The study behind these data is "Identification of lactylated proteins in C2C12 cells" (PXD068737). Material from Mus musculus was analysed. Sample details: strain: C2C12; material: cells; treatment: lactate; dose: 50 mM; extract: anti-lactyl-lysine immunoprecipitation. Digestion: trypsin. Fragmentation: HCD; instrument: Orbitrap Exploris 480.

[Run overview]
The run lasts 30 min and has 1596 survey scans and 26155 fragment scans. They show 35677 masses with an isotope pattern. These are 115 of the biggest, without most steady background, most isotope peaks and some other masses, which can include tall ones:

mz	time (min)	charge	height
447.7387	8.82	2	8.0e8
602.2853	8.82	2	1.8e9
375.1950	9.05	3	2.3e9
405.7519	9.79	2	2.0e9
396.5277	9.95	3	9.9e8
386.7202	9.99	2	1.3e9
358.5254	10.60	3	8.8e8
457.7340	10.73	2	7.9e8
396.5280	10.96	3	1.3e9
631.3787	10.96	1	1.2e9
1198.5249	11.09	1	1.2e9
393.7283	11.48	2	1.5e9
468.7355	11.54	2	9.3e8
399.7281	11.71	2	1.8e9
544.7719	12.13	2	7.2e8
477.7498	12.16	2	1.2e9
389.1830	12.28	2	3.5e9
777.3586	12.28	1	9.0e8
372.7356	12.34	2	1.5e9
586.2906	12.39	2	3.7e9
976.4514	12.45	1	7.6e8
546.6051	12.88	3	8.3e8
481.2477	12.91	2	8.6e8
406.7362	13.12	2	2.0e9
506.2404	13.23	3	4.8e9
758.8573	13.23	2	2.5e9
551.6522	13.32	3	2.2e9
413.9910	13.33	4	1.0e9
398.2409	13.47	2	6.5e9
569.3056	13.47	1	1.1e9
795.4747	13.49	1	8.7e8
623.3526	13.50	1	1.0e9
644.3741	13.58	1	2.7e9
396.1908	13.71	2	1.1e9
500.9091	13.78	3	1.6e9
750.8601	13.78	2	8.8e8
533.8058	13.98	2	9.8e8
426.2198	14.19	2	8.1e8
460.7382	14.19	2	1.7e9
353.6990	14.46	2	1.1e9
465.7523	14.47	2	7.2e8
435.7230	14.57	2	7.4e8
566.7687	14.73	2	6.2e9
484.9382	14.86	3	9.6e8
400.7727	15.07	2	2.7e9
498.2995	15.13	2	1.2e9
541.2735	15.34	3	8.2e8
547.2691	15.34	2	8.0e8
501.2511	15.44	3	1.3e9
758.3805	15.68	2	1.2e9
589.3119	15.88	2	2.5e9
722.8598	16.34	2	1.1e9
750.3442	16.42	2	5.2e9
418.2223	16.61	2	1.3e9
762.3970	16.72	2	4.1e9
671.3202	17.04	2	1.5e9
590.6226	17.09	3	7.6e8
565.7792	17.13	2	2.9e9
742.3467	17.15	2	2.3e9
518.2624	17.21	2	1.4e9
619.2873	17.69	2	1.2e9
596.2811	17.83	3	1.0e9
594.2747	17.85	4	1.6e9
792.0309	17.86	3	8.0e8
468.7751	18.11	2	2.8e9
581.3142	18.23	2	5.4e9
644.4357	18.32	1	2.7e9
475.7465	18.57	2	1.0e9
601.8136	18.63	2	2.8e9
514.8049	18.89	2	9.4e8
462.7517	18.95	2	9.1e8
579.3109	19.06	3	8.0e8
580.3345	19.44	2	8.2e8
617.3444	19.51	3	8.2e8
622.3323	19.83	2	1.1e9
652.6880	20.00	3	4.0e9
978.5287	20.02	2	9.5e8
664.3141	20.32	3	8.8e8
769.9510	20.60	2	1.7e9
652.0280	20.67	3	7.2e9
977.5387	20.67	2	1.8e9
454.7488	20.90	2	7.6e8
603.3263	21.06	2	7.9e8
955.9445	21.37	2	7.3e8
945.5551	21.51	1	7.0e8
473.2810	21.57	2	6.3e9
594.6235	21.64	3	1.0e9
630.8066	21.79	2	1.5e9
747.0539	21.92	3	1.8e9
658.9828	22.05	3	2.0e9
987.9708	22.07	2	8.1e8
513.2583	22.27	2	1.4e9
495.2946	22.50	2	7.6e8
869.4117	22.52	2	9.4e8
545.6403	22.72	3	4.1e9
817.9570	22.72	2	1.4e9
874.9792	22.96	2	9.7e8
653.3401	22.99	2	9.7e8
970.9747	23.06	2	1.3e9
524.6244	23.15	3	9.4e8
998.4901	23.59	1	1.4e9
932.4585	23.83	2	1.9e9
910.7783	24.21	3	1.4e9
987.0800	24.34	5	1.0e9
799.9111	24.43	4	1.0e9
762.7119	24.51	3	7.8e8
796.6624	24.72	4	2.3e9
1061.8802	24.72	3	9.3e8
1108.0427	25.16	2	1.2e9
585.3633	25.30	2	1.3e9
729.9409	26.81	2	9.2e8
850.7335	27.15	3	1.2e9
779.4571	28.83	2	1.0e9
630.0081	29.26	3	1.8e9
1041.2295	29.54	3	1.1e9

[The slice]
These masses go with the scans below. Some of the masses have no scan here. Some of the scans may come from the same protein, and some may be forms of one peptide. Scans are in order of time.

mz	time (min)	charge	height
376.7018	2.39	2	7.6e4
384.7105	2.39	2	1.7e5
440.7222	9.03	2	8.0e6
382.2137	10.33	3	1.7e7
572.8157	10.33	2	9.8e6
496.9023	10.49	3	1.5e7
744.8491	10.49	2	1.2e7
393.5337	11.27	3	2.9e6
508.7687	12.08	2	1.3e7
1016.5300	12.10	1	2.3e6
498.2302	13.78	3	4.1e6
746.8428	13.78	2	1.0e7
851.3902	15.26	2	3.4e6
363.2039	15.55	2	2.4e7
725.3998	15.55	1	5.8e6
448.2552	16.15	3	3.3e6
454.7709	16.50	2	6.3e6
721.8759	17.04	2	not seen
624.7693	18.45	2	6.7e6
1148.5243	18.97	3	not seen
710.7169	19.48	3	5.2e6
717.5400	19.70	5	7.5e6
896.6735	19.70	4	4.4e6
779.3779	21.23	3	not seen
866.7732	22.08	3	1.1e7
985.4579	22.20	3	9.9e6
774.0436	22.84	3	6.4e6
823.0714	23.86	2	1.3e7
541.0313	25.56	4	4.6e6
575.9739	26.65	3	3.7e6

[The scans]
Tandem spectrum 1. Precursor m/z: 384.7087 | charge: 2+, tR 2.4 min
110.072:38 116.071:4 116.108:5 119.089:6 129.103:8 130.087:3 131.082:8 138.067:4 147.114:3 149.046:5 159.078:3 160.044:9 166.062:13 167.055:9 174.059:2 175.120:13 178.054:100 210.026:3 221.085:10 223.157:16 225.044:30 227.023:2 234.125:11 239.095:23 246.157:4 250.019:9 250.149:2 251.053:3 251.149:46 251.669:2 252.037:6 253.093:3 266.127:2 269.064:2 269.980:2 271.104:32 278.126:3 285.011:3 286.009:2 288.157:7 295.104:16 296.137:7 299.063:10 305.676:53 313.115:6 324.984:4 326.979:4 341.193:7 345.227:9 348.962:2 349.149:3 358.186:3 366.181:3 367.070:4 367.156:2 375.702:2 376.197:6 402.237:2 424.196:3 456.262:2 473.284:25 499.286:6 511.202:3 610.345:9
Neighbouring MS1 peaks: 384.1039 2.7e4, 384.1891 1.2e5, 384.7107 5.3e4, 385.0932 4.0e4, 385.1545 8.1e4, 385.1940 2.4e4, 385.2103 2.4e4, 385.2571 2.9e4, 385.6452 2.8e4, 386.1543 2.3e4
Ion assignments: Imm-H 110.07 | a2 131.08 | b2 159.08 | y1 175.12 | y2 246.16 | b3-H2O 278.13 | b3 296.14 | y5 2+ 305.68 | y6 2+ 341.19 | y3 345.23 | precursor-H2O 2+ 375.70 | precursor-NH3 2+ 376.20 | b4 424.20 | y4-NH3 456.26 | y4 473.28 | y5 610.35
Sequence: SAHQVAR
Confidence in the match: 0.99
Other candidates: -
From: Pyruvate kinase PKM (Pkm, P52480)

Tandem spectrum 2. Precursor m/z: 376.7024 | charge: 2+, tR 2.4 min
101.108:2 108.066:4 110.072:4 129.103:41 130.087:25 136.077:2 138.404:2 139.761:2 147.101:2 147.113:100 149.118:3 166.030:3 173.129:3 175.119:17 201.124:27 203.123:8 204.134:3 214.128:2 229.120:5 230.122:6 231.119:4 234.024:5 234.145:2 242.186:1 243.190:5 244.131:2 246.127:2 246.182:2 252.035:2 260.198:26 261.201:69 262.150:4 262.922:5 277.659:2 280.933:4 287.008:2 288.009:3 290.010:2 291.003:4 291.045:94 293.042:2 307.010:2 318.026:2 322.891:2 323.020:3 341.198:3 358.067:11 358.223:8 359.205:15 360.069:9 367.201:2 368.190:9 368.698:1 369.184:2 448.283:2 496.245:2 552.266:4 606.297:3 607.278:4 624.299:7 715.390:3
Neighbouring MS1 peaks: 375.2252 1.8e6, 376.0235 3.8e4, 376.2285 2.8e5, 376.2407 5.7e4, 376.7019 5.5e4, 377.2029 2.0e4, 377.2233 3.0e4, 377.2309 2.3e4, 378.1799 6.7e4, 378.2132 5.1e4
Ion assignments: a1 101.11 | y1-H2O 129.10 | y1-NH3 130.09 | Imm-Y 136.08 | y1 147.11 | y2 204.13 | y3 367.20 | precursor-NH3 2+ 368.19 | b4-NH3 369.18 | y4 496.25 | b6 606.30 | y6-NH3 607.28 | y6 624.30
Sequence: KAGEYGK
Confidence in the match: 0.98
Other candidates: -
From: Exosome complex component 10 (Exosc10, P56960)

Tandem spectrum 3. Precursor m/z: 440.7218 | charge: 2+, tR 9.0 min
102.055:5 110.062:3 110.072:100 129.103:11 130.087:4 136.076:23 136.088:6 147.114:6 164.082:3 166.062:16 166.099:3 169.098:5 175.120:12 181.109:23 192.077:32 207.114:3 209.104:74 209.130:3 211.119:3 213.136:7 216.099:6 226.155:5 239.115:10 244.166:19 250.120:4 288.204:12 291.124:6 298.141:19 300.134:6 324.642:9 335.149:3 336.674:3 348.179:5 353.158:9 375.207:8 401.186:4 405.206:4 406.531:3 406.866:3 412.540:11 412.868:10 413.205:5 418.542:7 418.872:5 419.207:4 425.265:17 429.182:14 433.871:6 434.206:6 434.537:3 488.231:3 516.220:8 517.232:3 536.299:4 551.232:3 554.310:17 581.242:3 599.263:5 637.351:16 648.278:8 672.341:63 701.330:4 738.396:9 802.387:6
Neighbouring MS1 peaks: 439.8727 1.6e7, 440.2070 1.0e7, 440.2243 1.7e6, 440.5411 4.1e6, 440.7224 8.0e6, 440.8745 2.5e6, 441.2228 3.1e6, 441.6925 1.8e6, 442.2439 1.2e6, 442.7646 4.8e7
Ion assignments: Imm-E 102.06 | Imm-H 110.07 | y1-H2O 129.10 | y1-NH3 130.09 | y1 147.11 | internal PA 169.10 | a2 181.11 | b2 209.10 | y2-H2O 226.16 | y2 244.17 | internal PAE 298.14 | y6 2+ 336.67 | y3 375.21 | y7 2+ 405.21 | internal PAEM 429.18 | b5-H2O 488.23 | y6 672.34
Sequence: AHPAEMPK
Confidence in the match: 0.98
Other candidates: -
From: LIM domain only 7 (Lmo7, E9PYF4)
Probable second peptide in the scan: HTNYTM[Oxidation]EHIR, 3+, precursor 439.87. Ions: y1 175.12 | b2 239.12 | y2 288.20 | b3 353.16 | y3 425.27 | b4 516.22 | y4 554.31 | y6 802.39

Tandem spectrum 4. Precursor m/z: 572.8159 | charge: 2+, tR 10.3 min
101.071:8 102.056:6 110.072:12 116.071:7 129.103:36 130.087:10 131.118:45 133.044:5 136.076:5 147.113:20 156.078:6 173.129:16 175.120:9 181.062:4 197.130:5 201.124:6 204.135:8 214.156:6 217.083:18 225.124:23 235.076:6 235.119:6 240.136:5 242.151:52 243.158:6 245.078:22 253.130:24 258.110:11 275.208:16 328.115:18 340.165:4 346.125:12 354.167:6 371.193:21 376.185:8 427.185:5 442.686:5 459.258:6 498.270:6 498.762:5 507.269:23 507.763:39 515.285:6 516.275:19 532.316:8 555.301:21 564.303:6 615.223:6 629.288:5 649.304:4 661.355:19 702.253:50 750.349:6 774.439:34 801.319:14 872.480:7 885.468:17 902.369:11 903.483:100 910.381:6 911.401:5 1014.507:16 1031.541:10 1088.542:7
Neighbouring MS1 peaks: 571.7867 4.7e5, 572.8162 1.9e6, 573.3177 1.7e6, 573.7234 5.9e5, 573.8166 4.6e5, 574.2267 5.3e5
Ion assignments: Imm-Q 101.07 | Imm-E 102.06 | y1-H2O 129.10 | y1-NH3 130.09 | y1 147.11 | a2 214.16 | b2-NH3 225.12 | b2 242.15 | internal QE 258.11 | y2 275.21 | b3-NH3 354.17 | b3 371.19 | y8-H2O 2+ 507.27 | y8-NH3 2+ 507.76 | y4-NH3 515.29 | y8 2+ 516.28 | y4 532.32 | precursor-NH3 2+ 564.30 | y5 661.36 | y6 774.44 | y7-H2O 885.47 | y7 903.48 | y8-NH3 1014.51 | y8 1031.54
Sequence: LQELEQEKK
Confidence in the match: 0.99
Other candidates: -
From: LIM domain only 7 (Lmo7, E9PYF4)

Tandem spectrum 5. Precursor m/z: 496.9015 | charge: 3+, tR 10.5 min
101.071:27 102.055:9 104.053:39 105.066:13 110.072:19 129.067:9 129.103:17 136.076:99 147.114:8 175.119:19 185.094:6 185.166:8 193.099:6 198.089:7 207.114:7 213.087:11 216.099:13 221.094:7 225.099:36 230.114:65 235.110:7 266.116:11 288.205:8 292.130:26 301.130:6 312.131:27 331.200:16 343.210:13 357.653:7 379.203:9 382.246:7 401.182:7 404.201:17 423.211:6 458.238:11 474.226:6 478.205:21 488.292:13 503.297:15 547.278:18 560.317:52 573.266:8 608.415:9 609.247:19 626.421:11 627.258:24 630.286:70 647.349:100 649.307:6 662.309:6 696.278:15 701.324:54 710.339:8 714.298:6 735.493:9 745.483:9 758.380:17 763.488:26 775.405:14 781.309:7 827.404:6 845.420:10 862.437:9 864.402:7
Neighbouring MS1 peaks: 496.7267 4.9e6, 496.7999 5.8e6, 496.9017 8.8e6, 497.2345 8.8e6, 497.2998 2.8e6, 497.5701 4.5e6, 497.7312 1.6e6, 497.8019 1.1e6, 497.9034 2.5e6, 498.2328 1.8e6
Ion assignments: Imm-Q 101.07 | Imm-M 104.05 | Imm-H 110.07 | y1 175.12 | internal SP 185.09 | internal SQ-H2O 198.09 | internal SQ 216.10 | b2 225.10 | y2 288.21 | b3 312.13 | b7 2+ 357.65 | y7-H2O 2+ 379.20 | y8-NH3 2+ 423.21 | b5-H2O 478.21 | y4 503.30 | y5 560.32 | b6-H2O 609.25 | b6 627.26 | y6 647.35 | b7-H2O 696.28 | y13 2+ 701.32 | b7 714.30 | y7-NH3 758.38 | y7 775.41 | y8-NH3 845.42 | y8 862.44
Sequence: SHSPSMSQSGSQLR
Confidence in the match: 0.99
Other candidates: -
From: LIM domain only 7 (Lmo7, E9PYF4)

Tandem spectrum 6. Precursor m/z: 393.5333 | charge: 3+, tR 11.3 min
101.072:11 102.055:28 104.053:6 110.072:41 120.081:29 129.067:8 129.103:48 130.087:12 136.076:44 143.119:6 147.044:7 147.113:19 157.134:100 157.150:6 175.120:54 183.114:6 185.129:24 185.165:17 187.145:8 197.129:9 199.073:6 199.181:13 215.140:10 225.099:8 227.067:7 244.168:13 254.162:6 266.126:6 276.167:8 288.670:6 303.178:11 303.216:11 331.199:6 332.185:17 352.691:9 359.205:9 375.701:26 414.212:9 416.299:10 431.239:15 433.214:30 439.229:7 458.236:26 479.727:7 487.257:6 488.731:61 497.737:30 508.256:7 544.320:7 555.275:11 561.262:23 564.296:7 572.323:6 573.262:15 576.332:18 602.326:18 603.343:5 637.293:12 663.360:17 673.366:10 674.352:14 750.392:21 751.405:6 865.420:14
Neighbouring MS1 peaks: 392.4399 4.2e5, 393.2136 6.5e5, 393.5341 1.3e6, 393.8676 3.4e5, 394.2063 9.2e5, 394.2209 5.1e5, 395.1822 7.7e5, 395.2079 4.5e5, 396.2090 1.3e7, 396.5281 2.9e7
Ion assignments: Imm-E 102.06 | a2 157.13 | y1 175.12 | b2 185.13 | y4 2+ 288.67 | y2 303.22 | y5 2+ 332.19 | y6 2+ 375.70 | y3 416.30 | y7 2+ 433.21 | y8-H2O 2+ 488.73 | y8 2+ 497.74 | y4 576.33 | y5 663.36 | y6 750.39 | y7 865.42
Sequence: ALEDSSC[Carbamidomethyl]LKR
Confidence in the match: 0.99
Other candidates: -
From: LIM domain only 7 (Lmo7, E9PYF4)

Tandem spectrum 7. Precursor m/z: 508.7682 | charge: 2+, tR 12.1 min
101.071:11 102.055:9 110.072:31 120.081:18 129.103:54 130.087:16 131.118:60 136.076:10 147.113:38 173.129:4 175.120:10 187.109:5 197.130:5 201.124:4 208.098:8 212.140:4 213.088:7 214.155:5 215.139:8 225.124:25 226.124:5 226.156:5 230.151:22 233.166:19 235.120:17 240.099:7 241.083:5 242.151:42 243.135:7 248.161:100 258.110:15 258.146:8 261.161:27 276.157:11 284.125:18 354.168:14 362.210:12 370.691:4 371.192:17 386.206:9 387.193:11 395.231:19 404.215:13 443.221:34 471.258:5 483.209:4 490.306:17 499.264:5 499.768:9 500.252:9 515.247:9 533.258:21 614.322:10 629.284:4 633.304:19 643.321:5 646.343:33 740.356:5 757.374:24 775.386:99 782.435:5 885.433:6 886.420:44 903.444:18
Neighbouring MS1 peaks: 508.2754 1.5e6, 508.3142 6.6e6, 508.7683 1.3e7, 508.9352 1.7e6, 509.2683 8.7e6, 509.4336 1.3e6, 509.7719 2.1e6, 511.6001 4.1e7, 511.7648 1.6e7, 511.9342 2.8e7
Relative to scan 4, this peptide measures about 128.10 Da lighter. Recurring here: scan 4's b2, b3 and y1. Moved by the same mass: that scan's y4 to 404.22 (y3 here), y5 to 533.26 (y4 here), y6 to 646.34 (y5 here), y7 to 775.39 (y6 here), y8 to 903.44 (y7 here).
Ion assignments: Imm-Q 101.07 | Imm-E 102.06 | y1-H2O 129.10 | y1-NH3 130.09 | y1 147.11 | a2 214.16 | internal EL-CO 215.14 | b2-NH3 225.12 | internal QE-H2O 240.10 | b2 242.15 | internal EL 243.14 | internal QE 258.11 | y2-H2O 258.15 | y2 276.16 | b3-NH3 354.17 | b3 371.19 | y3-H2O 386.21 | y3-NH3 387.19 | y3 404.22 | y7-H2O 2+ 443.22 | precursor-H2O 2+ 499.77 | precursor-NH3 2+ 500.25 | y4-H2O 515.25 | y4 533.26 | y5 646.34 | y6-H2O 757.37 | y6 775.39 | y7-H2O 885.43 | y7-NH3 886.42 | y7 903.44
Sequence: LQELEQEK
Confidence in the match: 0.99
Other candidates: -
From: LIM domain only 7 (Lmo7, E9PYF4)

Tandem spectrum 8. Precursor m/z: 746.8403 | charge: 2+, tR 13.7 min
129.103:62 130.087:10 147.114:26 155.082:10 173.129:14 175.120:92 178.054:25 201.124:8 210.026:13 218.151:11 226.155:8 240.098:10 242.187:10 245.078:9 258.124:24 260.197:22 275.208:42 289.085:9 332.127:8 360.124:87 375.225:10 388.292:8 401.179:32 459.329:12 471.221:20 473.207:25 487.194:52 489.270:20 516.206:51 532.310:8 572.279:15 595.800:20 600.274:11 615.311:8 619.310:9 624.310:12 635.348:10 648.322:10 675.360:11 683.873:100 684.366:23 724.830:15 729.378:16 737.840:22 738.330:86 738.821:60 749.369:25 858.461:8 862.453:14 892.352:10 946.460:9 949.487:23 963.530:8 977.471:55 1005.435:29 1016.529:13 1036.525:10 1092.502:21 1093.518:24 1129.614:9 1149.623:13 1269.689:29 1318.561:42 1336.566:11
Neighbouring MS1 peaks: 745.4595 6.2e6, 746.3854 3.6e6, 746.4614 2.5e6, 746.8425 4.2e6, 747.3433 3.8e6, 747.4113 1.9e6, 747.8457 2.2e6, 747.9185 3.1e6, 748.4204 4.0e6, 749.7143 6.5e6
Ion assignments: y1 175.12 | b3 401.18 | y4-NH3 471.22 | b4 516.21 | precursor-H2O 2+ 737.84 | precursor-NH3 2+ 738.33 | b8 892.35 | y9 977.47 | b9 1005.44 | y10 1092.50 | b12 1318.56 | y12 1336.57
Sequence: REDDTSGMLPTDR
Confidence in the match: 0.99
Other candidates: -
From: LIM domain only 7 (Lmo7, E9PYF4)

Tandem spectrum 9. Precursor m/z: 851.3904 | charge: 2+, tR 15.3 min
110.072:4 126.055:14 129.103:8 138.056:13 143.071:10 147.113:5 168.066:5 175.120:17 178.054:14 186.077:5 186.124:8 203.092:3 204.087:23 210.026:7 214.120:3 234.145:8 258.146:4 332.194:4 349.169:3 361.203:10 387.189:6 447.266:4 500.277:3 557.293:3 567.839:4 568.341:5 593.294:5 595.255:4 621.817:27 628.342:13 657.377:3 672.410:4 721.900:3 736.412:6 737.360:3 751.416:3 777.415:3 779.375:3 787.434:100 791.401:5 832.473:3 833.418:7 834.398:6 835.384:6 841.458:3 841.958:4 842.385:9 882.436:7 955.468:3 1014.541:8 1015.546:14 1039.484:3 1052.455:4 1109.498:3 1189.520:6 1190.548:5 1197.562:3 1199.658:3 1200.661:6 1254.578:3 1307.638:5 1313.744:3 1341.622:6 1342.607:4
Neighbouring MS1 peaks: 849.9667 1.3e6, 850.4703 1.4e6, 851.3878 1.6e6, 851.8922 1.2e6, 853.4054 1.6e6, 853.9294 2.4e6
Ion assignments: Imm-H 110.07 | y1-H2O 129.10 | y1 147.11 | y2 234.15 | y3 349.17 | y5 593.29 | y10 2+ 595.26 | b7 779.38 | precursor-H2O 2+ 842.39 | y9 1052.46 | b10 1109.50 | y10 1189.52 | y12-H2O 1341.62 | y12-NH3 1342.61
Sequence: EVNGIHEESNPFDSK
Confidence in the match: 0.90
Other candidates: -
From: LIM domain only 7 (Lmo7, E9PYF4)

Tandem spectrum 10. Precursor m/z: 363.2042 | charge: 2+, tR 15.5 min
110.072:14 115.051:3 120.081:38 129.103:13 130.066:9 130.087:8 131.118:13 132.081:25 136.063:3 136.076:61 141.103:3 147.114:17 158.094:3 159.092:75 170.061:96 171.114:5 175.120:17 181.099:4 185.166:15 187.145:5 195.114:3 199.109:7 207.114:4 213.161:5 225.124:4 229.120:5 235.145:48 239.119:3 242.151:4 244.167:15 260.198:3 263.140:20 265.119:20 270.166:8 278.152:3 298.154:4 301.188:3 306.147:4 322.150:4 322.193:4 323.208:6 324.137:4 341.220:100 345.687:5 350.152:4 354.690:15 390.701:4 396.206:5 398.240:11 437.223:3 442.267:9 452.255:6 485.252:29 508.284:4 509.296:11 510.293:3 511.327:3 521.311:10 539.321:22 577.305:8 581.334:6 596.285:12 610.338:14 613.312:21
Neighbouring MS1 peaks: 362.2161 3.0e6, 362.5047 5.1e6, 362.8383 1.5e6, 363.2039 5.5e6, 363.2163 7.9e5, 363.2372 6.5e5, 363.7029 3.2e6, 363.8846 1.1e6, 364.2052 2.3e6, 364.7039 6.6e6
Ion assignments: y1-H2O 129.10 | y1-NH3 130.09 | y1 147.11 | a2 158.09 | y2 244.17 | y5 2+ 270.17 | y3-H2O 323.21 | y3 341.22 | y4 442.27 | y5-H2O 521.31 | y5 539.32
Sequence: NAPTPPK picked at isotope +1
Confidence in the match: 0.90
Other candidates: MVPGPPK, probability 0.10
Different peptides fit this precursor.

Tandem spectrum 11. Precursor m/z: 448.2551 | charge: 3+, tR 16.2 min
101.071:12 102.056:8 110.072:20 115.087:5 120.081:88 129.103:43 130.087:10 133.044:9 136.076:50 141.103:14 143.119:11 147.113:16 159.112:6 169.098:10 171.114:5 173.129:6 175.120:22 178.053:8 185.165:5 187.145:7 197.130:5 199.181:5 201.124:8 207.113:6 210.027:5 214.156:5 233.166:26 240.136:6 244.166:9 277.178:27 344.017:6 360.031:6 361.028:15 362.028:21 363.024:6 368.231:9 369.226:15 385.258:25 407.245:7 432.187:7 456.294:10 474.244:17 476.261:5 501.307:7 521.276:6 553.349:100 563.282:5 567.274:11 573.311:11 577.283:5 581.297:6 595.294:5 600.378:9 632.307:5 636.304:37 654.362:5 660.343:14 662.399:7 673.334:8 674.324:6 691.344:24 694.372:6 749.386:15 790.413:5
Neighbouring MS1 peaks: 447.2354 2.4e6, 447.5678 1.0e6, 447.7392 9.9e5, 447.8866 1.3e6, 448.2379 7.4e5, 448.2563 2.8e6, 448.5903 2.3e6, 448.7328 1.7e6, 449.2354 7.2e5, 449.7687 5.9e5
Ion assignments: Imm-Q 101.07 | Imm-Y 136.08 | y1 175.12 | y5 2+ 277.18 | y3-NH3 368.23 | y3 385.26 | y4 456.29 | y5 553.35 | b6-H2O 673.33 | b6 691.34 | b7 790.41
Sequence: SKQPSYVPAPLR
Confidence in the match: 0.90
Other candidates: -
From: LIM domain only 7 (Lmo7, E9PYF4)

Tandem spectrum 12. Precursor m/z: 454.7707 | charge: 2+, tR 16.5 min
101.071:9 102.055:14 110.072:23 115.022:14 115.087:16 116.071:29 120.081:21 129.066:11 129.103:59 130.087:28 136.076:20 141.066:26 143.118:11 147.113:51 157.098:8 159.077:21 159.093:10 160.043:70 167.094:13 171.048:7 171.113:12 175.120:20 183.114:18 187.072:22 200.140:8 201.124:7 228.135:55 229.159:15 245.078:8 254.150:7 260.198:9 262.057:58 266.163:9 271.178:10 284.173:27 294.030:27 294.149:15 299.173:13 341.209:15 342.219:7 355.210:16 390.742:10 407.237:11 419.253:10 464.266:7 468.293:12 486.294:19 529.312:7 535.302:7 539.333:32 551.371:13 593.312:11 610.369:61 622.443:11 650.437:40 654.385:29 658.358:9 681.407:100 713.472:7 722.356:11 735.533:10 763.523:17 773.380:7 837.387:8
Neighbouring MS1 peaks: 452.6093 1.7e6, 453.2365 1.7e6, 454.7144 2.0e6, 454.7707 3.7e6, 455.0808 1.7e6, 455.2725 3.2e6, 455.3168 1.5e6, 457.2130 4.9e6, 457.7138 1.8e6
Ion assignments: a1 101.07 | Imm-H 110.07 | y1-H2O 129.10 | y1-NH3 130.09 | y1 147.11 | y2-H2O 266.16 | y2 284.17 | a3 342.22 | y7 2+ 390.74 | y4 468.29 | y5 539.33
Sequence: QIQAALHK
Confidence in the match: 0.50
Other candidates: QLQAALHK, probability 0.50
The I/L forms fit the peaks equally well.
From: RIMS-binding protein 3 (Rimbp3, Q3V0F0)

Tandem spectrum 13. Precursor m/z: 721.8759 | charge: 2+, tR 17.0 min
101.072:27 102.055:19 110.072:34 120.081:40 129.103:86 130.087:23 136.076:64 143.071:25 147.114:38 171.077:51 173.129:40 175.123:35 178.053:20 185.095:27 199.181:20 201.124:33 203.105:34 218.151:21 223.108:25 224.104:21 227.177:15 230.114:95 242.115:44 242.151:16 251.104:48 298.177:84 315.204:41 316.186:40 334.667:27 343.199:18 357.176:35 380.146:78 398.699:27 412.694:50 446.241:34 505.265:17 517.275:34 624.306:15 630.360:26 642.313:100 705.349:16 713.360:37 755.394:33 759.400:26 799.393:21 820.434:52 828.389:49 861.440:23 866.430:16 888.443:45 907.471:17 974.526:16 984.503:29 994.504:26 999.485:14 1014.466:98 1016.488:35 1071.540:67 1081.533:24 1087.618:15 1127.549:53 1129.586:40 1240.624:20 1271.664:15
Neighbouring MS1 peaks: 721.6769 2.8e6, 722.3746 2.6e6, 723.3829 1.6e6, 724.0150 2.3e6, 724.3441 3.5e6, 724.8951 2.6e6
Ion assignments: Imm-E 102.06 | Imm-H 110.07 | y1-H2O 129.10 | y1-NH3 130.09 | y1 147.11 | b2-H2O 185.10 | y2-NH3 201.12 | b2 203.11 | y2 218.15 | b3-H2O 298.18 | b3 316.19 | y7 2+ 357.18 | y5 505.27 | y6-H2O 624.31 | y6 642.31 | y7 713.36 | y8 828.39 | y9 1014.47 | y10 1127.55 | y11 1240.62
Sequence: TTIIWDAHTGEAK
Confidence in the match: 0.90
Other candidates: -
From: F-box-like/WD repeat-containing protein TBL1X (Tbl1x, Q9QXE7) (or a close relative)
Probable second peptide in the scan: SLYSSSPGGAYVTR, 2+, precursor 722.86. Ions: y8 820.43 | y9 907.47 | y10 994.50 | y11 1081.53

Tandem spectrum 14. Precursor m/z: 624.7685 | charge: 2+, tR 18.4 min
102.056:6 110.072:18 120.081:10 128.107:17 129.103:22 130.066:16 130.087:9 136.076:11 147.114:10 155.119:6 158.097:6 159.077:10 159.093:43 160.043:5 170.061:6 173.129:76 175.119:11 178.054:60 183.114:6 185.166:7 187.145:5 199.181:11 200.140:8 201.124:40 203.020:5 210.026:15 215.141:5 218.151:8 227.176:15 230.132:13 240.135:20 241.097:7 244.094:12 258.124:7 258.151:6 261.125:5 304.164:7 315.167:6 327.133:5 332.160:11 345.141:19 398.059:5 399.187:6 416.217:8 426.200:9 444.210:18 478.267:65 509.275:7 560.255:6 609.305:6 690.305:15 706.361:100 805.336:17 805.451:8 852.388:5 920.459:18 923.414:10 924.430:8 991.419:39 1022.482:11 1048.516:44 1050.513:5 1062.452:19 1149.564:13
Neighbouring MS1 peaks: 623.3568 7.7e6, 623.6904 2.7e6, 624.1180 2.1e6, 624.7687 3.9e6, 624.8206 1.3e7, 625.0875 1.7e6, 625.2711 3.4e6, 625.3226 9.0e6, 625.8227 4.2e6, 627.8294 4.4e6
Ion assignments: Imm-E 102.06 | Imm-W 159.09 | y1 175.12 | a2 230.13 | b2 258.12 | y2 304.16 | b3-H2O 426.20 | b3 444.21 | y5 690.31 | y6 805.34 | y7 991.42 | y8 1062.45
Sequence: WAWDQEEER
Confidence in the match: 0.99
Other candidates: -
From: LIM domain only 7 (Lmo7, E9PYF4)
Probable second peptide in the scan: VTGADVPMPYAK, 2+, precursor 624.82. Ions: y1 147.11 | b2 201.12 | y2 218.15 | y4 478.27 | y5 609.31 | y6 706.36 | y8 920.46 | y10 1048.52 | y11 1149.56

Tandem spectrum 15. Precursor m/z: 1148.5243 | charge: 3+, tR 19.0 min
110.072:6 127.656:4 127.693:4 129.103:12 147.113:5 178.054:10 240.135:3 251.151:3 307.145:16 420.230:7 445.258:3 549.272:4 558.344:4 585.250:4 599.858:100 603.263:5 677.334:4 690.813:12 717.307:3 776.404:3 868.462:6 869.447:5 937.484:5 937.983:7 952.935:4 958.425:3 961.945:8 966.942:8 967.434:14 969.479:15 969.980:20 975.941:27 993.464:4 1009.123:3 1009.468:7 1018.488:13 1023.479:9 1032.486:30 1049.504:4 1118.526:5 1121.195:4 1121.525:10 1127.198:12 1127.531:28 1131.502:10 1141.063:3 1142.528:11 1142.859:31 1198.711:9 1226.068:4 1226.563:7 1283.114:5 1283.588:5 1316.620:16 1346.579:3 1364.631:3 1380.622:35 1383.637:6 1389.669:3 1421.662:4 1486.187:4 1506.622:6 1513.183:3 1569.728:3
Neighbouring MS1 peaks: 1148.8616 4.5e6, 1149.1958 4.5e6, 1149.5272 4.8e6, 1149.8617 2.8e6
Ion assignments: Imm-H 110.07 | y1-H2O 129.10 | y1 147.11 | internal LH 251.15 | y2 307.15 | y3 420.23 | internal PPLH 445.26 | y4 549.27 | internal PPLHI 558.34 | b5-H2O 585.25 | b5 603.26 | y5 677.33 | y12 2+ 690.81 | b6 717.31 | y6 776.40 | y17-CH4SO 2+ 937.48 | y17-CH4SO 2+ isotope 937.98 | b16-H2O 2+ 966.94 | b16-NH3 2+ 967.43 | y17 2+ 969.48 | y17 2+ isotope 969.98 | b16 2+ 975.94 | b8 993.46 | b17-H2O 2+ 1023.48 | b17 2+ 1032.49 | y18 2+ 1049.50 | precursor-CH4SO 3+ 1127.20 | precursor-CH4SO 3+ isotope 1127.53 | precursor-H2O 3+ 1142.53 | precursor-NH3 3+ 1142.86 | y21 2+ 1226.07 | y10 1226.56 | y12-CH4SO 1316.62 | b11 1346.58 | y12 1380.62 | b12 1506.62
Sequence: ESEKENYLSEHC[Carbamidomethyl]PPLHIPGSM[Oxidation]SEVQELC[Carbamidomethyl]K
Confidence in the match: 0.98
Other candidates: -
From: Troponin I, fast skeletal muscle (Tnni2, P13412)

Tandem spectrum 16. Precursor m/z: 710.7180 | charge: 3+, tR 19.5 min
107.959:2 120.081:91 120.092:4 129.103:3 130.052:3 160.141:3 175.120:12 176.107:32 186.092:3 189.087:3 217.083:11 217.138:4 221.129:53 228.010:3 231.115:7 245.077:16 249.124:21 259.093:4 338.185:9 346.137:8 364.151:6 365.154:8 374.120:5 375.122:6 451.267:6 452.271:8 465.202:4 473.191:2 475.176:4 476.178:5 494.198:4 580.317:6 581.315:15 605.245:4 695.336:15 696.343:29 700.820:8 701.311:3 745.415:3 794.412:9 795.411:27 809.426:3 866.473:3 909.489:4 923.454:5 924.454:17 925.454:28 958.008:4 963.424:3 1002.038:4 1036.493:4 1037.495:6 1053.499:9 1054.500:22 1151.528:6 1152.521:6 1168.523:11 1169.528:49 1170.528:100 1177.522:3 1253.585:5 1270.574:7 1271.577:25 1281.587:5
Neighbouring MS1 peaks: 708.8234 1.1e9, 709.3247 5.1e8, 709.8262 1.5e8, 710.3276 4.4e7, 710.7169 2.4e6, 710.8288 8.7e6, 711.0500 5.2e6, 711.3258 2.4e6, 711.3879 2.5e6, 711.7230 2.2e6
Ion assignments: Imm-F 120.08 | y1 175.12 | y2 338.19 | internal FTD-H2O 346.14 | internal FTD 364.15 | y3 451.27 | y4 580.32 | y11-NH3 2+ 700.82 | y8-H2O 1036.49 | y8-NH3 1037.50 | y8 1054.50 | y9-H2O 1151.53 | y9-NH3 1152.52 | y9 1169.53 | y10-NH3 1253.59 | y10 1270.57
Sequence: KFVKPIFTDES[Dehydrated]YLELYR
Confidence in the match: 0.10
Other candidates: KFVKPIFTD[Dehydrated]ESYLELYR, probability 0.10; KFVKPIFTDE[Dehydrated]SYLELYR, probability 0.10; something else, probability 0.70
Positional isomers that this scan does not fully resolve.
From: Exosome complex component 10 (Exosc10, P56960), if the peptide is right

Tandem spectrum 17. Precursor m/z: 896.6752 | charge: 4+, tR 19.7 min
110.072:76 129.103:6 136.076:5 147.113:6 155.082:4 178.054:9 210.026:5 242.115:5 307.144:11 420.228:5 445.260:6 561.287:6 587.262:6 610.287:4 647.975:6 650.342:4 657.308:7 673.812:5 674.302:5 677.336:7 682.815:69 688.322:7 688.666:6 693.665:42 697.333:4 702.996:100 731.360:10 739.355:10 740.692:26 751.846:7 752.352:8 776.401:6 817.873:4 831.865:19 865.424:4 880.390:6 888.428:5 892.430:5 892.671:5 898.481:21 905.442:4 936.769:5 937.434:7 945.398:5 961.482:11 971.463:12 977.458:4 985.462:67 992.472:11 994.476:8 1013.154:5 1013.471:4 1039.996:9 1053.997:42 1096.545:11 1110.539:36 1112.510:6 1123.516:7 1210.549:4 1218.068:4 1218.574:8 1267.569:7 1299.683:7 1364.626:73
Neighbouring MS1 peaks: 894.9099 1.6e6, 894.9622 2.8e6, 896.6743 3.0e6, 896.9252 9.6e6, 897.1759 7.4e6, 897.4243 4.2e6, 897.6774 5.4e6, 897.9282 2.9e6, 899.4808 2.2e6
Relative to scan 15, the neutral mass is about 140.12 Da heavier. The peaks in common include scan 15's y1, y2, y3, y5 and y6.
Ion assignments: Imm-H 110.07 | y1-H2O 129.10 | Imm-Y 136.08 | y1 147.11 | internal PG 155.08 | internal PGS 242.12 | y2 307.14 | y3 420.23 | internal PPLH 445.26 | b14 3+ 587.26 | b10-NH3 2+ 610.29 | b16 3+ 657.31 | y12-H2O 2+ 673.81 | y5 677.34 | y12 2+ 682.82 | b17 3+ 703.00 | y13 2+ 739.36 | b18 3+ 740.69 | b12 2+ 751.85 | b12 2+ isotope 752.35 | y6 776.40 | b13 2+ 831.87 | b14 2+ 880.39 | y7 905.44 | b24 3+ 936.77 | y17 2+ 961.48 | b16 2+ 985.46 | y8 992.47 | b17 2+ 1054.00 | b18 2+ 1110.54 | y9 1123.52 | y10 1210.55 | y21 2+ 1218.07 | b10-H2O 1218.57 | y11 1267.57 | y12 1364.63
Sequence: RESEKENYLSEHC[Carbamidomethyl]PPLHIPGSMSEVQELC[Carbamidomethyl]K
Confidence in the match: 0.99
Other candidates: -
From: Troponin I, fast skeletal muscle (Tnni2, P13412)

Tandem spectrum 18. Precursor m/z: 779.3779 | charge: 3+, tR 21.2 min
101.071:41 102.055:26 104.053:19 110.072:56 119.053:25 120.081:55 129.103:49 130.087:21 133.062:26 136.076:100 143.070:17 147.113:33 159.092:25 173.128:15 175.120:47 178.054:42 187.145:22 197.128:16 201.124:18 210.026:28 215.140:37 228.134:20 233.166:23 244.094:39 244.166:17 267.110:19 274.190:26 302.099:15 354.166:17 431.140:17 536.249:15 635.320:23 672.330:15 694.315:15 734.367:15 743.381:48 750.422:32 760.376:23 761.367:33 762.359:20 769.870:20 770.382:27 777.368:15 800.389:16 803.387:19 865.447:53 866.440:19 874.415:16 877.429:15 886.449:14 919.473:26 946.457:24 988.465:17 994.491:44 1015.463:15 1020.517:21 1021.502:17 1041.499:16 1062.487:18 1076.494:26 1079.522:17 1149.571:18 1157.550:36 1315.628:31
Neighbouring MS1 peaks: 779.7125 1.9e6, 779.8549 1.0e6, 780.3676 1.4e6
Ion assignments: Imm-Q 101.07 | Imm-E 102.06 | Imm-M 104.05 | Imm-W 159.09 | y1 175.12 | y2 274.19 | y4 536.25 | y5 635.32 | b5 672.33 | b6 803.39 | b7 874.42 | y8 919.47 | b8 988.47 | y9 1020.52 | b9-H2O 1041.50 | y10 1149.57
Sequence: KWEEVMANAQETGNLVM[Oxidation]DVR
Confidence in the match: 0.99
Other candidates: -
From: LIM domain only 7 (Lmo7, E9PYF4)

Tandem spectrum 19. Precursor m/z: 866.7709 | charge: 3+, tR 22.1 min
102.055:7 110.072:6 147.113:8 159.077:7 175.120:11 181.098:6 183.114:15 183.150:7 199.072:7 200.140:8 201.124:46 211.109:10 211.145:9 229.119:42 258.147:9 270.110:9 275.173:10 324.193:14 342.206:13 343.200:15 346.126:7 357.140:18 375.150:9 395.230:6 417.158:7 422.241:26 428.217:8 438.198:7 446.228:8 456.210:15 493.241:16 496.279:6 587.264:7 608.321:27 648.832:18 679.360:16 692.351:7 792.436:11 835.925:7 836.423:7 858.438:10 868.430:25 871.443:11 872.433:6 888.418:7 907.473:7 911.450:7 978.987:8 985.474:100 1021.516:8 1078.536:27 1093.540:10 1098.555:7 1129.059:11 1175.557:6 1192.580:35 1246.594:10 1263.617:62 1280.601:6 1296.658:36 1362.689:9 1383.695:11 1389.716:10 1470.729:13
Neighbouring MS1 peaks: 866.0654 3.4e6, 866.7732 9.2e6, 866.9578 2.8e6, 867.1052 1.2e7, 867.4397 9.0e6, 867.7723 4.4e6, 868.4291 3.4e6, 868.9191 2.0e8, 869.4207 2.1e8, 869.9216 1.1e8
Ion assignments: a1 102.06 | Imm-H 110.07 | internal AS 159.08 | y1 175.12 | internal LP-CO 183.15 | a2 201.12 | b2-H2O 211.11 | internal LP 211.15 | b2 229.12 | internal VAS 258.15 | b3-H2O 324.19 | b3 342.21 | internal TED 346.13 | b4-H2O 395.23 | y9 2+ 493.24 | b5-H2O 496.28 | y12 2+ 648.83 | y13 2+ 692.35 | y16 2+ 835.93 | y16 2+ isotope 836.42 | y17 2+ 871.44 | y8 888.42 | y9 985.47 | y21 2+ 1093.54 | y10 1098.56 | y22 2+ 1129.06 | y12 1296.66 | y13 1383.70 | y14 1470.73
Sequence: EVIATEDVASLSSPTLPSSSLSHDR
Confidence in the match: 0.99
Other candidates: -
From: LIM domain only 7 (Lmo7, E9PYF4)

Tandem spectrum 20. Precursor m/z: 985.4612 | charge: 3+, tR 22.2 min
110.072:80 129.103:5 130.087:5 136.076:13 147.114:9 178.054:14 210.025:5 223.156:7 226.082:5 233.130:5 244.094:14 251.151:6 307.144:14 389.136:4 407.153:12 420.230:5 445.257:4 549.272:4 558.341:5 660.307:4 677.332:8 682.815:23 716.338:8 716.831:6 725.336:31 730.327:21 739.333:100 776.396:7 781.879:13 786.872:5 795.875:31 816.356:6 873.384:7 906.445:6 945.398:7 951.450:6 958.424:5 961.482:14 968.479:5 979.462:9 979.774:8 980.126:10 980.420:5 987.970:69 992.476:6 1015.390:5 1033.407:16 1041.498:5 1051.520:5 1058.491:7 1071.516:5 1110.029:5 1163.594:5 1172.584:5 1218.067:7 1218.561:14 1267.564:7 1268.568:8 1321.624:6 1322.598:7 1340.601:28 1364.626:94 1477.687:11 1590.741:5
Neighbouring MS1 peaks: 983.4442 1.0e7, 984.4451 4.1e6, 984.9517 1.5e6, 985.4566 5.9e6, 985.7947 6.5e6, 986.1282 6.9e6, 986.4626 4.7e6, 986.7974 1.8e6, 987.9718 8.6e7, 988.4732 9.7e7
Compared with scan 17, the neutral mass is about 629.31 Da lighter. Shared peaks include that scan's y5, y6, y8, y11, y12, y12 2+, y17 2+ and y21 2+. Moved by the same mass, divided by the ion's charge: that scan's b17 2+ to 739.33 (b12 2+ here), b18 2+ to 795.88 (b13 2+ here).
Ion assignments: Imm-H 110.07 | y1-H2O 129.10 | y1-NH3 130.09 | Imm-Y 136.08 | y1 147.11 | internal LH-CO 223.16 | b2-H2O 226.08 | b2 244.09 | internal LH 251.15 | y2 307.14 | b3 407.15 | y3 420.23 | internal PPLH 445.26 | y4 549.27 | internal PPLHI 558.34 | y5-NH3 660.31 | y5 677.33 | y12 2+ 682.82 | b12-H2O 2+ 730.33 | b12 2+ 739.33 | y6 776.40 | b13-H2O 2+ 786.87 | b13 2+ 795.88 | b7 873.38 | y17 2+ 961.48 | precursor-H2O 3+ 979.46 | precursor-NH3 3+ 979.77 | y8 992.48 | b8-H2O 1015.39 | b8 1033.41 | y18 2+ 1041.50 | y19 2+ 1110.03 | y21 2+ 1218.07 | y21 2+ isotope 1218.56 | y11 1267.56 | y11 isotope 1268.57 | b11-H2O 1322.60 | b11 1340.60 | y12 1364.63 | precursor 2+ 1477.69 | b13 1590.74
Sequence: ENYLSEHC[Carbamidomethyl]PPLHIPGSMSEVQELC[Carbamidomethyl]K
Confidence in the match: 0.99
Other candidates: -
From: Troponin I, fast skeletal muscle (Tnni2, P13412)

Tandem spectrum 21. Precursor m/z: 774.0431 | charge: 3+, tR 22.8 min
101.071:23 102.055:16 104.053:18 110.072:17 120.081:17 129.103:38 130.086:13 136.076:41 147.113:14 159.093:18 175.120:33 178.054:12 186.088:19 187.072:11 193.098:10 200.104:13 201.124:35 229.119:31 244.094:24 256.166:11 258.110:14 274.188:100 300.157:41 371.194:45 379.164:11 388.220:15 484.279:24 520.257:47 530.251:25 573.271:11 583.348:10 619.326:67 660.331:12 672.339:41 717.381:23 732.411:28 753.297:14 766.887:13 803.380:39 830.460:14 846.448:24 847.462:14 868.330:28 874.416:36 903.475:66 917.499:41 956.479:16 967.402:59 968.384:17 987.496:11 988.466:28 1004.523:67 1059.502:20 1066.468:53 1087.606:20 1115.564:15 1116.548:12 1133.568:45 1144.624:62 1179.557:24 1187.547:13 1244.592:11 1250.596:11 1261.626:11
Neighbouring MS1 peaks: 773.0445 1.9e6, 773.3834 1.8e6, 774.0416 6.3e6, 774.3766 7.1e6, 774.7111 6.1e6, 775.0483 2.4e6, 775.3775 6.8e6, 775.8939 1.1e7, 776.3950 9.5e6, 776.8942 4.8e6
Compared with scan 18, the neutral mass is about 16.00 Da lighter. Shared peaks include scan 18's b5, b6, b7, b8, y1 and y2. Moved by the same mass: that scan's y4 to 520.26, y5 to 619.33, y8 to 903.48, y9 to 1004.52, y10 to 1133.57.
Ion assignments: Imm-Q 101.07 | Imm-E 102.06 | Imm-M 104.05 | Imm-W 159.09 | y1 175.12 | internal AN 186.09 | internal AQ 200.10 | internal EV-CO 201.12 | internal EV 229.12 | internal QE 258.11 | y2 274.19 | y4 520.26 | b9 2+ 530.25 | b4 573.27 | y5 619.33 | b5 672.34 | y6 732.41 | b6 803.38 | y7 846.45 | b7 874.42 | y8 903.48 | y9-NH3 987.50 | b8 988.47 | y9 1004.52 | b9 1059.50 | y10-H2O 1115.56 | y10-NH3 1116.55 | y10 1133.57 | b10 1187.55 | y11-NH3 1244.59 | y11 1261.63
Sequence: KWEEVMANAQETGNLVMDVR
Confidence in the match: 0.99
Other candidates: -
From: LIM domain only 7 (Lmo7, E9PYF4)

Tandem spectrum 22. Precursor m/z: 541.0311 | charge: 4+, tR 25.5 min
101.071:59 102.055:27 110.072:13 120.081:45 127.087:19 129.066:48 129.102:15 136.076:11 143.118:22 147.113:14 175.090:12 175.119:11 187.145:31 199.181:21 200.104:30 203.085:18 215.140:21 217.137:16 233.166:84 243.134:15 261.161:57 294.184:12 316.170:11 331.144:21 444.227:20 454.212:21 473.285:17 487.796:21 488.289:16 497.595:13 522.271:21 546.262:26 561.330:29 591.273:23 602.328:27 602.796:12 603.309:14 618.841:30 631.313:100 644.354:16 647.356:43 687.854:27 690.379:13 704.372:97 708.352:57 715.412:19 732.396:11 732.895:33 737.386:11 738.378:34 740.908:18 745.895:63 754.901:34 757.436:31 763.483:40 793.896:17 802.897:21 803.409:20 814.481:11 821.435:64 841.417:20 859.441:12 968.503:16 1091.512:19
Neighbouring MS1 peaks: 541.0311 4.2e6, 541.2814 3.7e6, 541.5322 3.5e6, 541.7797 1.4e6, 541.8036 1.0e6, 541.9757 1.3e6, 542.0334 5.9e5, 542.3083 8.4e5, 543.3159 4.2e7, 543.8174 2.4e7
Ion assignments: a2 101.07 | Imm-E 102.06 | Imm-H 110.07 | Imm-F 120.08 | b2 129.07 | y1-H2O 129.10 | Imm-Y 136.08 | y1 147.11 | b3 200.10 | y2 294.18 | internal AMI 316.17 | b4 331.14 | b5 444.23 | y3 454.21 | y8 2+ 546.26 | y4 591.27 | y9 2+ 602.80 | y10 2+ 631.31 | y11 2+ 687.85 | y12 2+ 738.38 | y13-H2O 2+ 793.90 | y13 2+ 802.90 | y6 841.42 | y14 2+ 859.44 | y8 1091.51
Sequence: GAAMIIETLGLSYHLHC[Carbamidomethyl]FK
Confidence in the match: 0.99
Other candidates: -
From: LIM domain only 7 (Lmo7, E9PYF4)
Probable second peptide in the scan: LFLWM[Oxidation]VTR, 2+, precursor 541.30. Ions: y1 175.12 | b2 261.16 | y4 522.27 | y5 708.35 | y6 821.44 | y7 968.50

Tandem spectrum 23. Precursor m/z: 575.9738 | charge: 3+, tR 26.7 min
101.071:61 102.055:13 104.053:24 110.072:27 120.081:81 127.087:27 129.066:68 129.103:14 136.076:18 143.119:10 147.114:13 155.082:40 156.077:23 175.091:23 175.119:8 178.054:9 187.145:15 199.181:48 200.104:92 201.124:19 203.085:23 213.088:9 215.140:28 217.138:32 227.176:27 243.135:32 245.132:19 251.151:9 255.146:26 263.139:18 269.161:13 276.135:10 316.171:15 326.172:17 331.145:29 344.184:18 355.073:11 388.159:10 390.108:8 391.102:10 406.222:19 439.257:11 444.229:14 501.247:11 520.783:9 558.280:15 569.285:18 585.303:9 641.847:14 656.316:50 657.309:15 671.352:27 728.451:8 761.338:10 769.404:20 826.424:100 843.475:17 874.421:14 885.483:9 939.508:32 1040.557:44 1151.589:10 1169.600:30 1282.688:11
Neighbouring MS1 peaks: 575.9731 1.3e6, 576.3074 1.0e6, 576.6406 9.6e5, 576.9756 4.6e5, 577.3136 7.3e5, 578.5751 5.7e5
Against scan 22, this peptide measures about 435.20 Da lighter. The peaks in common include scan 22's b2, b3, b4 and b5. Moved by the same mass, divided by the ion's charge: that scan's y4 to 156.08 (y1 here), y6 to 406.22 (y3 here), y8 to 656.32 (y5 here), y12 2+ to 520.78 (y9 2+ here), y13 2+ to 585.30 (y10 2+ here).
Ion assignments: a2 101.07 | Imm-E 102.06 | Imm-M 104.05 | Imm-H 110.07 | b2 129.07 | Imm-Y 136.08 | y1 156.08 | internal AM-CO 175.09 | internal TL-CO 187.15 | internal II-CO 199.18 | b3 200.10 | internal LS 201.12 | internal AM 203.09 | internal TL 215.14 | internal MI-CO 217.14 | internal II 227.18 | internal IE 243.14 | internal MI 245.13 | y2-H2O 251.15 | y2 269.16 | internal AMI 316.17 | internal IET-H2O 326.17 | b4 331.15 | internal IET 344.18 | y3 406.22 | b5 444.23 | internal LSYH 501.25 | y9 2+ 520.78 | y4 569.29 | y10 2+ 585.30 | y11 2+ 641.85 | y5 656.32 | y6 769.40 | y7 826.42 | y8 939.51 | y9 1040.56 | y10-H2O 1151.59 | y10 1169.60 | y11 1282.69
Sequence: GAAMIIETLGLSYHLH
Confidence in the match: 0.99
Other candidates: -
From: LIM domain only 7 (Lmo7, E9PYF4)

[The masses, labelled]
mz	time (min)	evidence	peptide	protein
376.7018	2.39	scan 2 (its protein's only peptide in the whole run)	KAGEYGK	Exosc10 (rests on one peptide)
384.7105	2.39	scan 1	SAHQVAR	Pkm
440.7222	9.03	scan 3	AHPAEMPK	Lmo7
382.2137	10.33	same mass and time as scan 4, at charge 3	LQELEQEKK	Lmo7
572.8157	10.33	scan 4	LQELEQEKK	Lmo7
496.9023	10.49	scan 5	SHSPSMSQSGSQLR	Lmo7
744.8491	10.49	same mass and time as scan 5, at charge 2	SHSPSMSQSGSQLR	Lmo7
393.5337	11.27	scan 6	ALEDSSC[Carbamidomethyl]LKR	Lmo7
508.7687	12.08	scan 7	LQELEQEK	Lmo7
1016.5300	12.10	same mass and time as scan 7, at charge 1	LQELEQEK	Lmo7
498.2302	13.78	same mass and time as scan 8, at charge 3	REDDTSGMLPTDR	Lmo7
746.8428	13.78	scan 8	REDDTSGMLPTDR	Lmo7
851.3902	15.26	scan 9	EVNGIHEESNPFDSK	Lmo7
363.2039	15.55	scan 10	NAPTPPK picked at isotope +1	-
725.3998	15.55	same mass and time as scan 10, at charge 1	NAPTPPK picked at isotope +1	-
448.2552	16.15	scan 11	SKQPSYVPAPLR	Lmo7
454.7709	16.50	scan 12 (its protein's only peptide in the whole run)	QIQAALHK (I or L uncertain)	Rimbp3 (rests on one peptide)
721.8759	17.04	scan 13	TTIIWDAHTGEAK	Tbl1x (or a close relative)
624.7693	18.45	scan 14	WAWDQEEER	Lmo7
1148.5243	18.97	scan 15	ESEKENYLSEHC[Carbamidomethyl]PPLHIPGSM[Oxidation]SEVQELC[Carbamidomethyl]K	Tnni2
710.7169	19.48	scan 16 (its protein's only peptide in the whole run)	KFVKPIFTDES[Dehydrated]YLELYR (only a guess)	Exosc10, if the peptide is right (rests on one peptide)
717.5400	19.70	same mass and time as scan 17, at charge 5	RESEKENYLSEHC[Carbamidomethyl]PPLHIPGSMSEVQELC[Carbamidomethyl]K	Tnni2
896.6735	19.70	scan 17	RESEKENYLSEHC[Carbamidomethyl]PPLHIPGSMSEVQELC[Carbamidomethyl]K	Tnni2
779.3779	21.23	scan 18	KWEEVMANAQETGNLVM[Oxidation]DVR	Lmo7
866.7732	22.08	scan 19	EVIATEDVASLSSPTLPSSSLSHDR	Lmo7
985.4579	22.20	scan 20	ENYLSEHC[Carbamidomethyl]PPLHIPGSMSEVQELC[Carbamidomethyl]K	Tnni2
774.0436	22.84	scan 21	KWEEVMANAQETGNLVMDVR	Lmo7
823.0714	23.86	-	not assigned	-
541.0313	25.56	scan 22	GAAMIIETLGLSYHLHC[Carbamidomethyl]FK	Lmo7
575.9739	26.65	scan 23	GAAMIIETLGLSYHLH	Lmo7

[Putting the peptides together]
- Scans 3, 4, 5, 6, 7, 8, 9, 11, 14, 18, 19, 21, 22 and 23: 13 peptides of LIM domain only 7 (Lmo7, E9PYF4). These scans cover residues 155-164, 266-277, 783-790, 970-994, 1097-1116, 1163-1177, 1217-1225, 1332-1340, 1429-1441, 1607-1620 and 1640-1658 of its 1699 residues.
- Scans 15, 17 and 20: 3 peptides of Troponin I, fast skeletal muscle (Tnni2, P13412). These scans cover residues 37-66 of its 182 residues.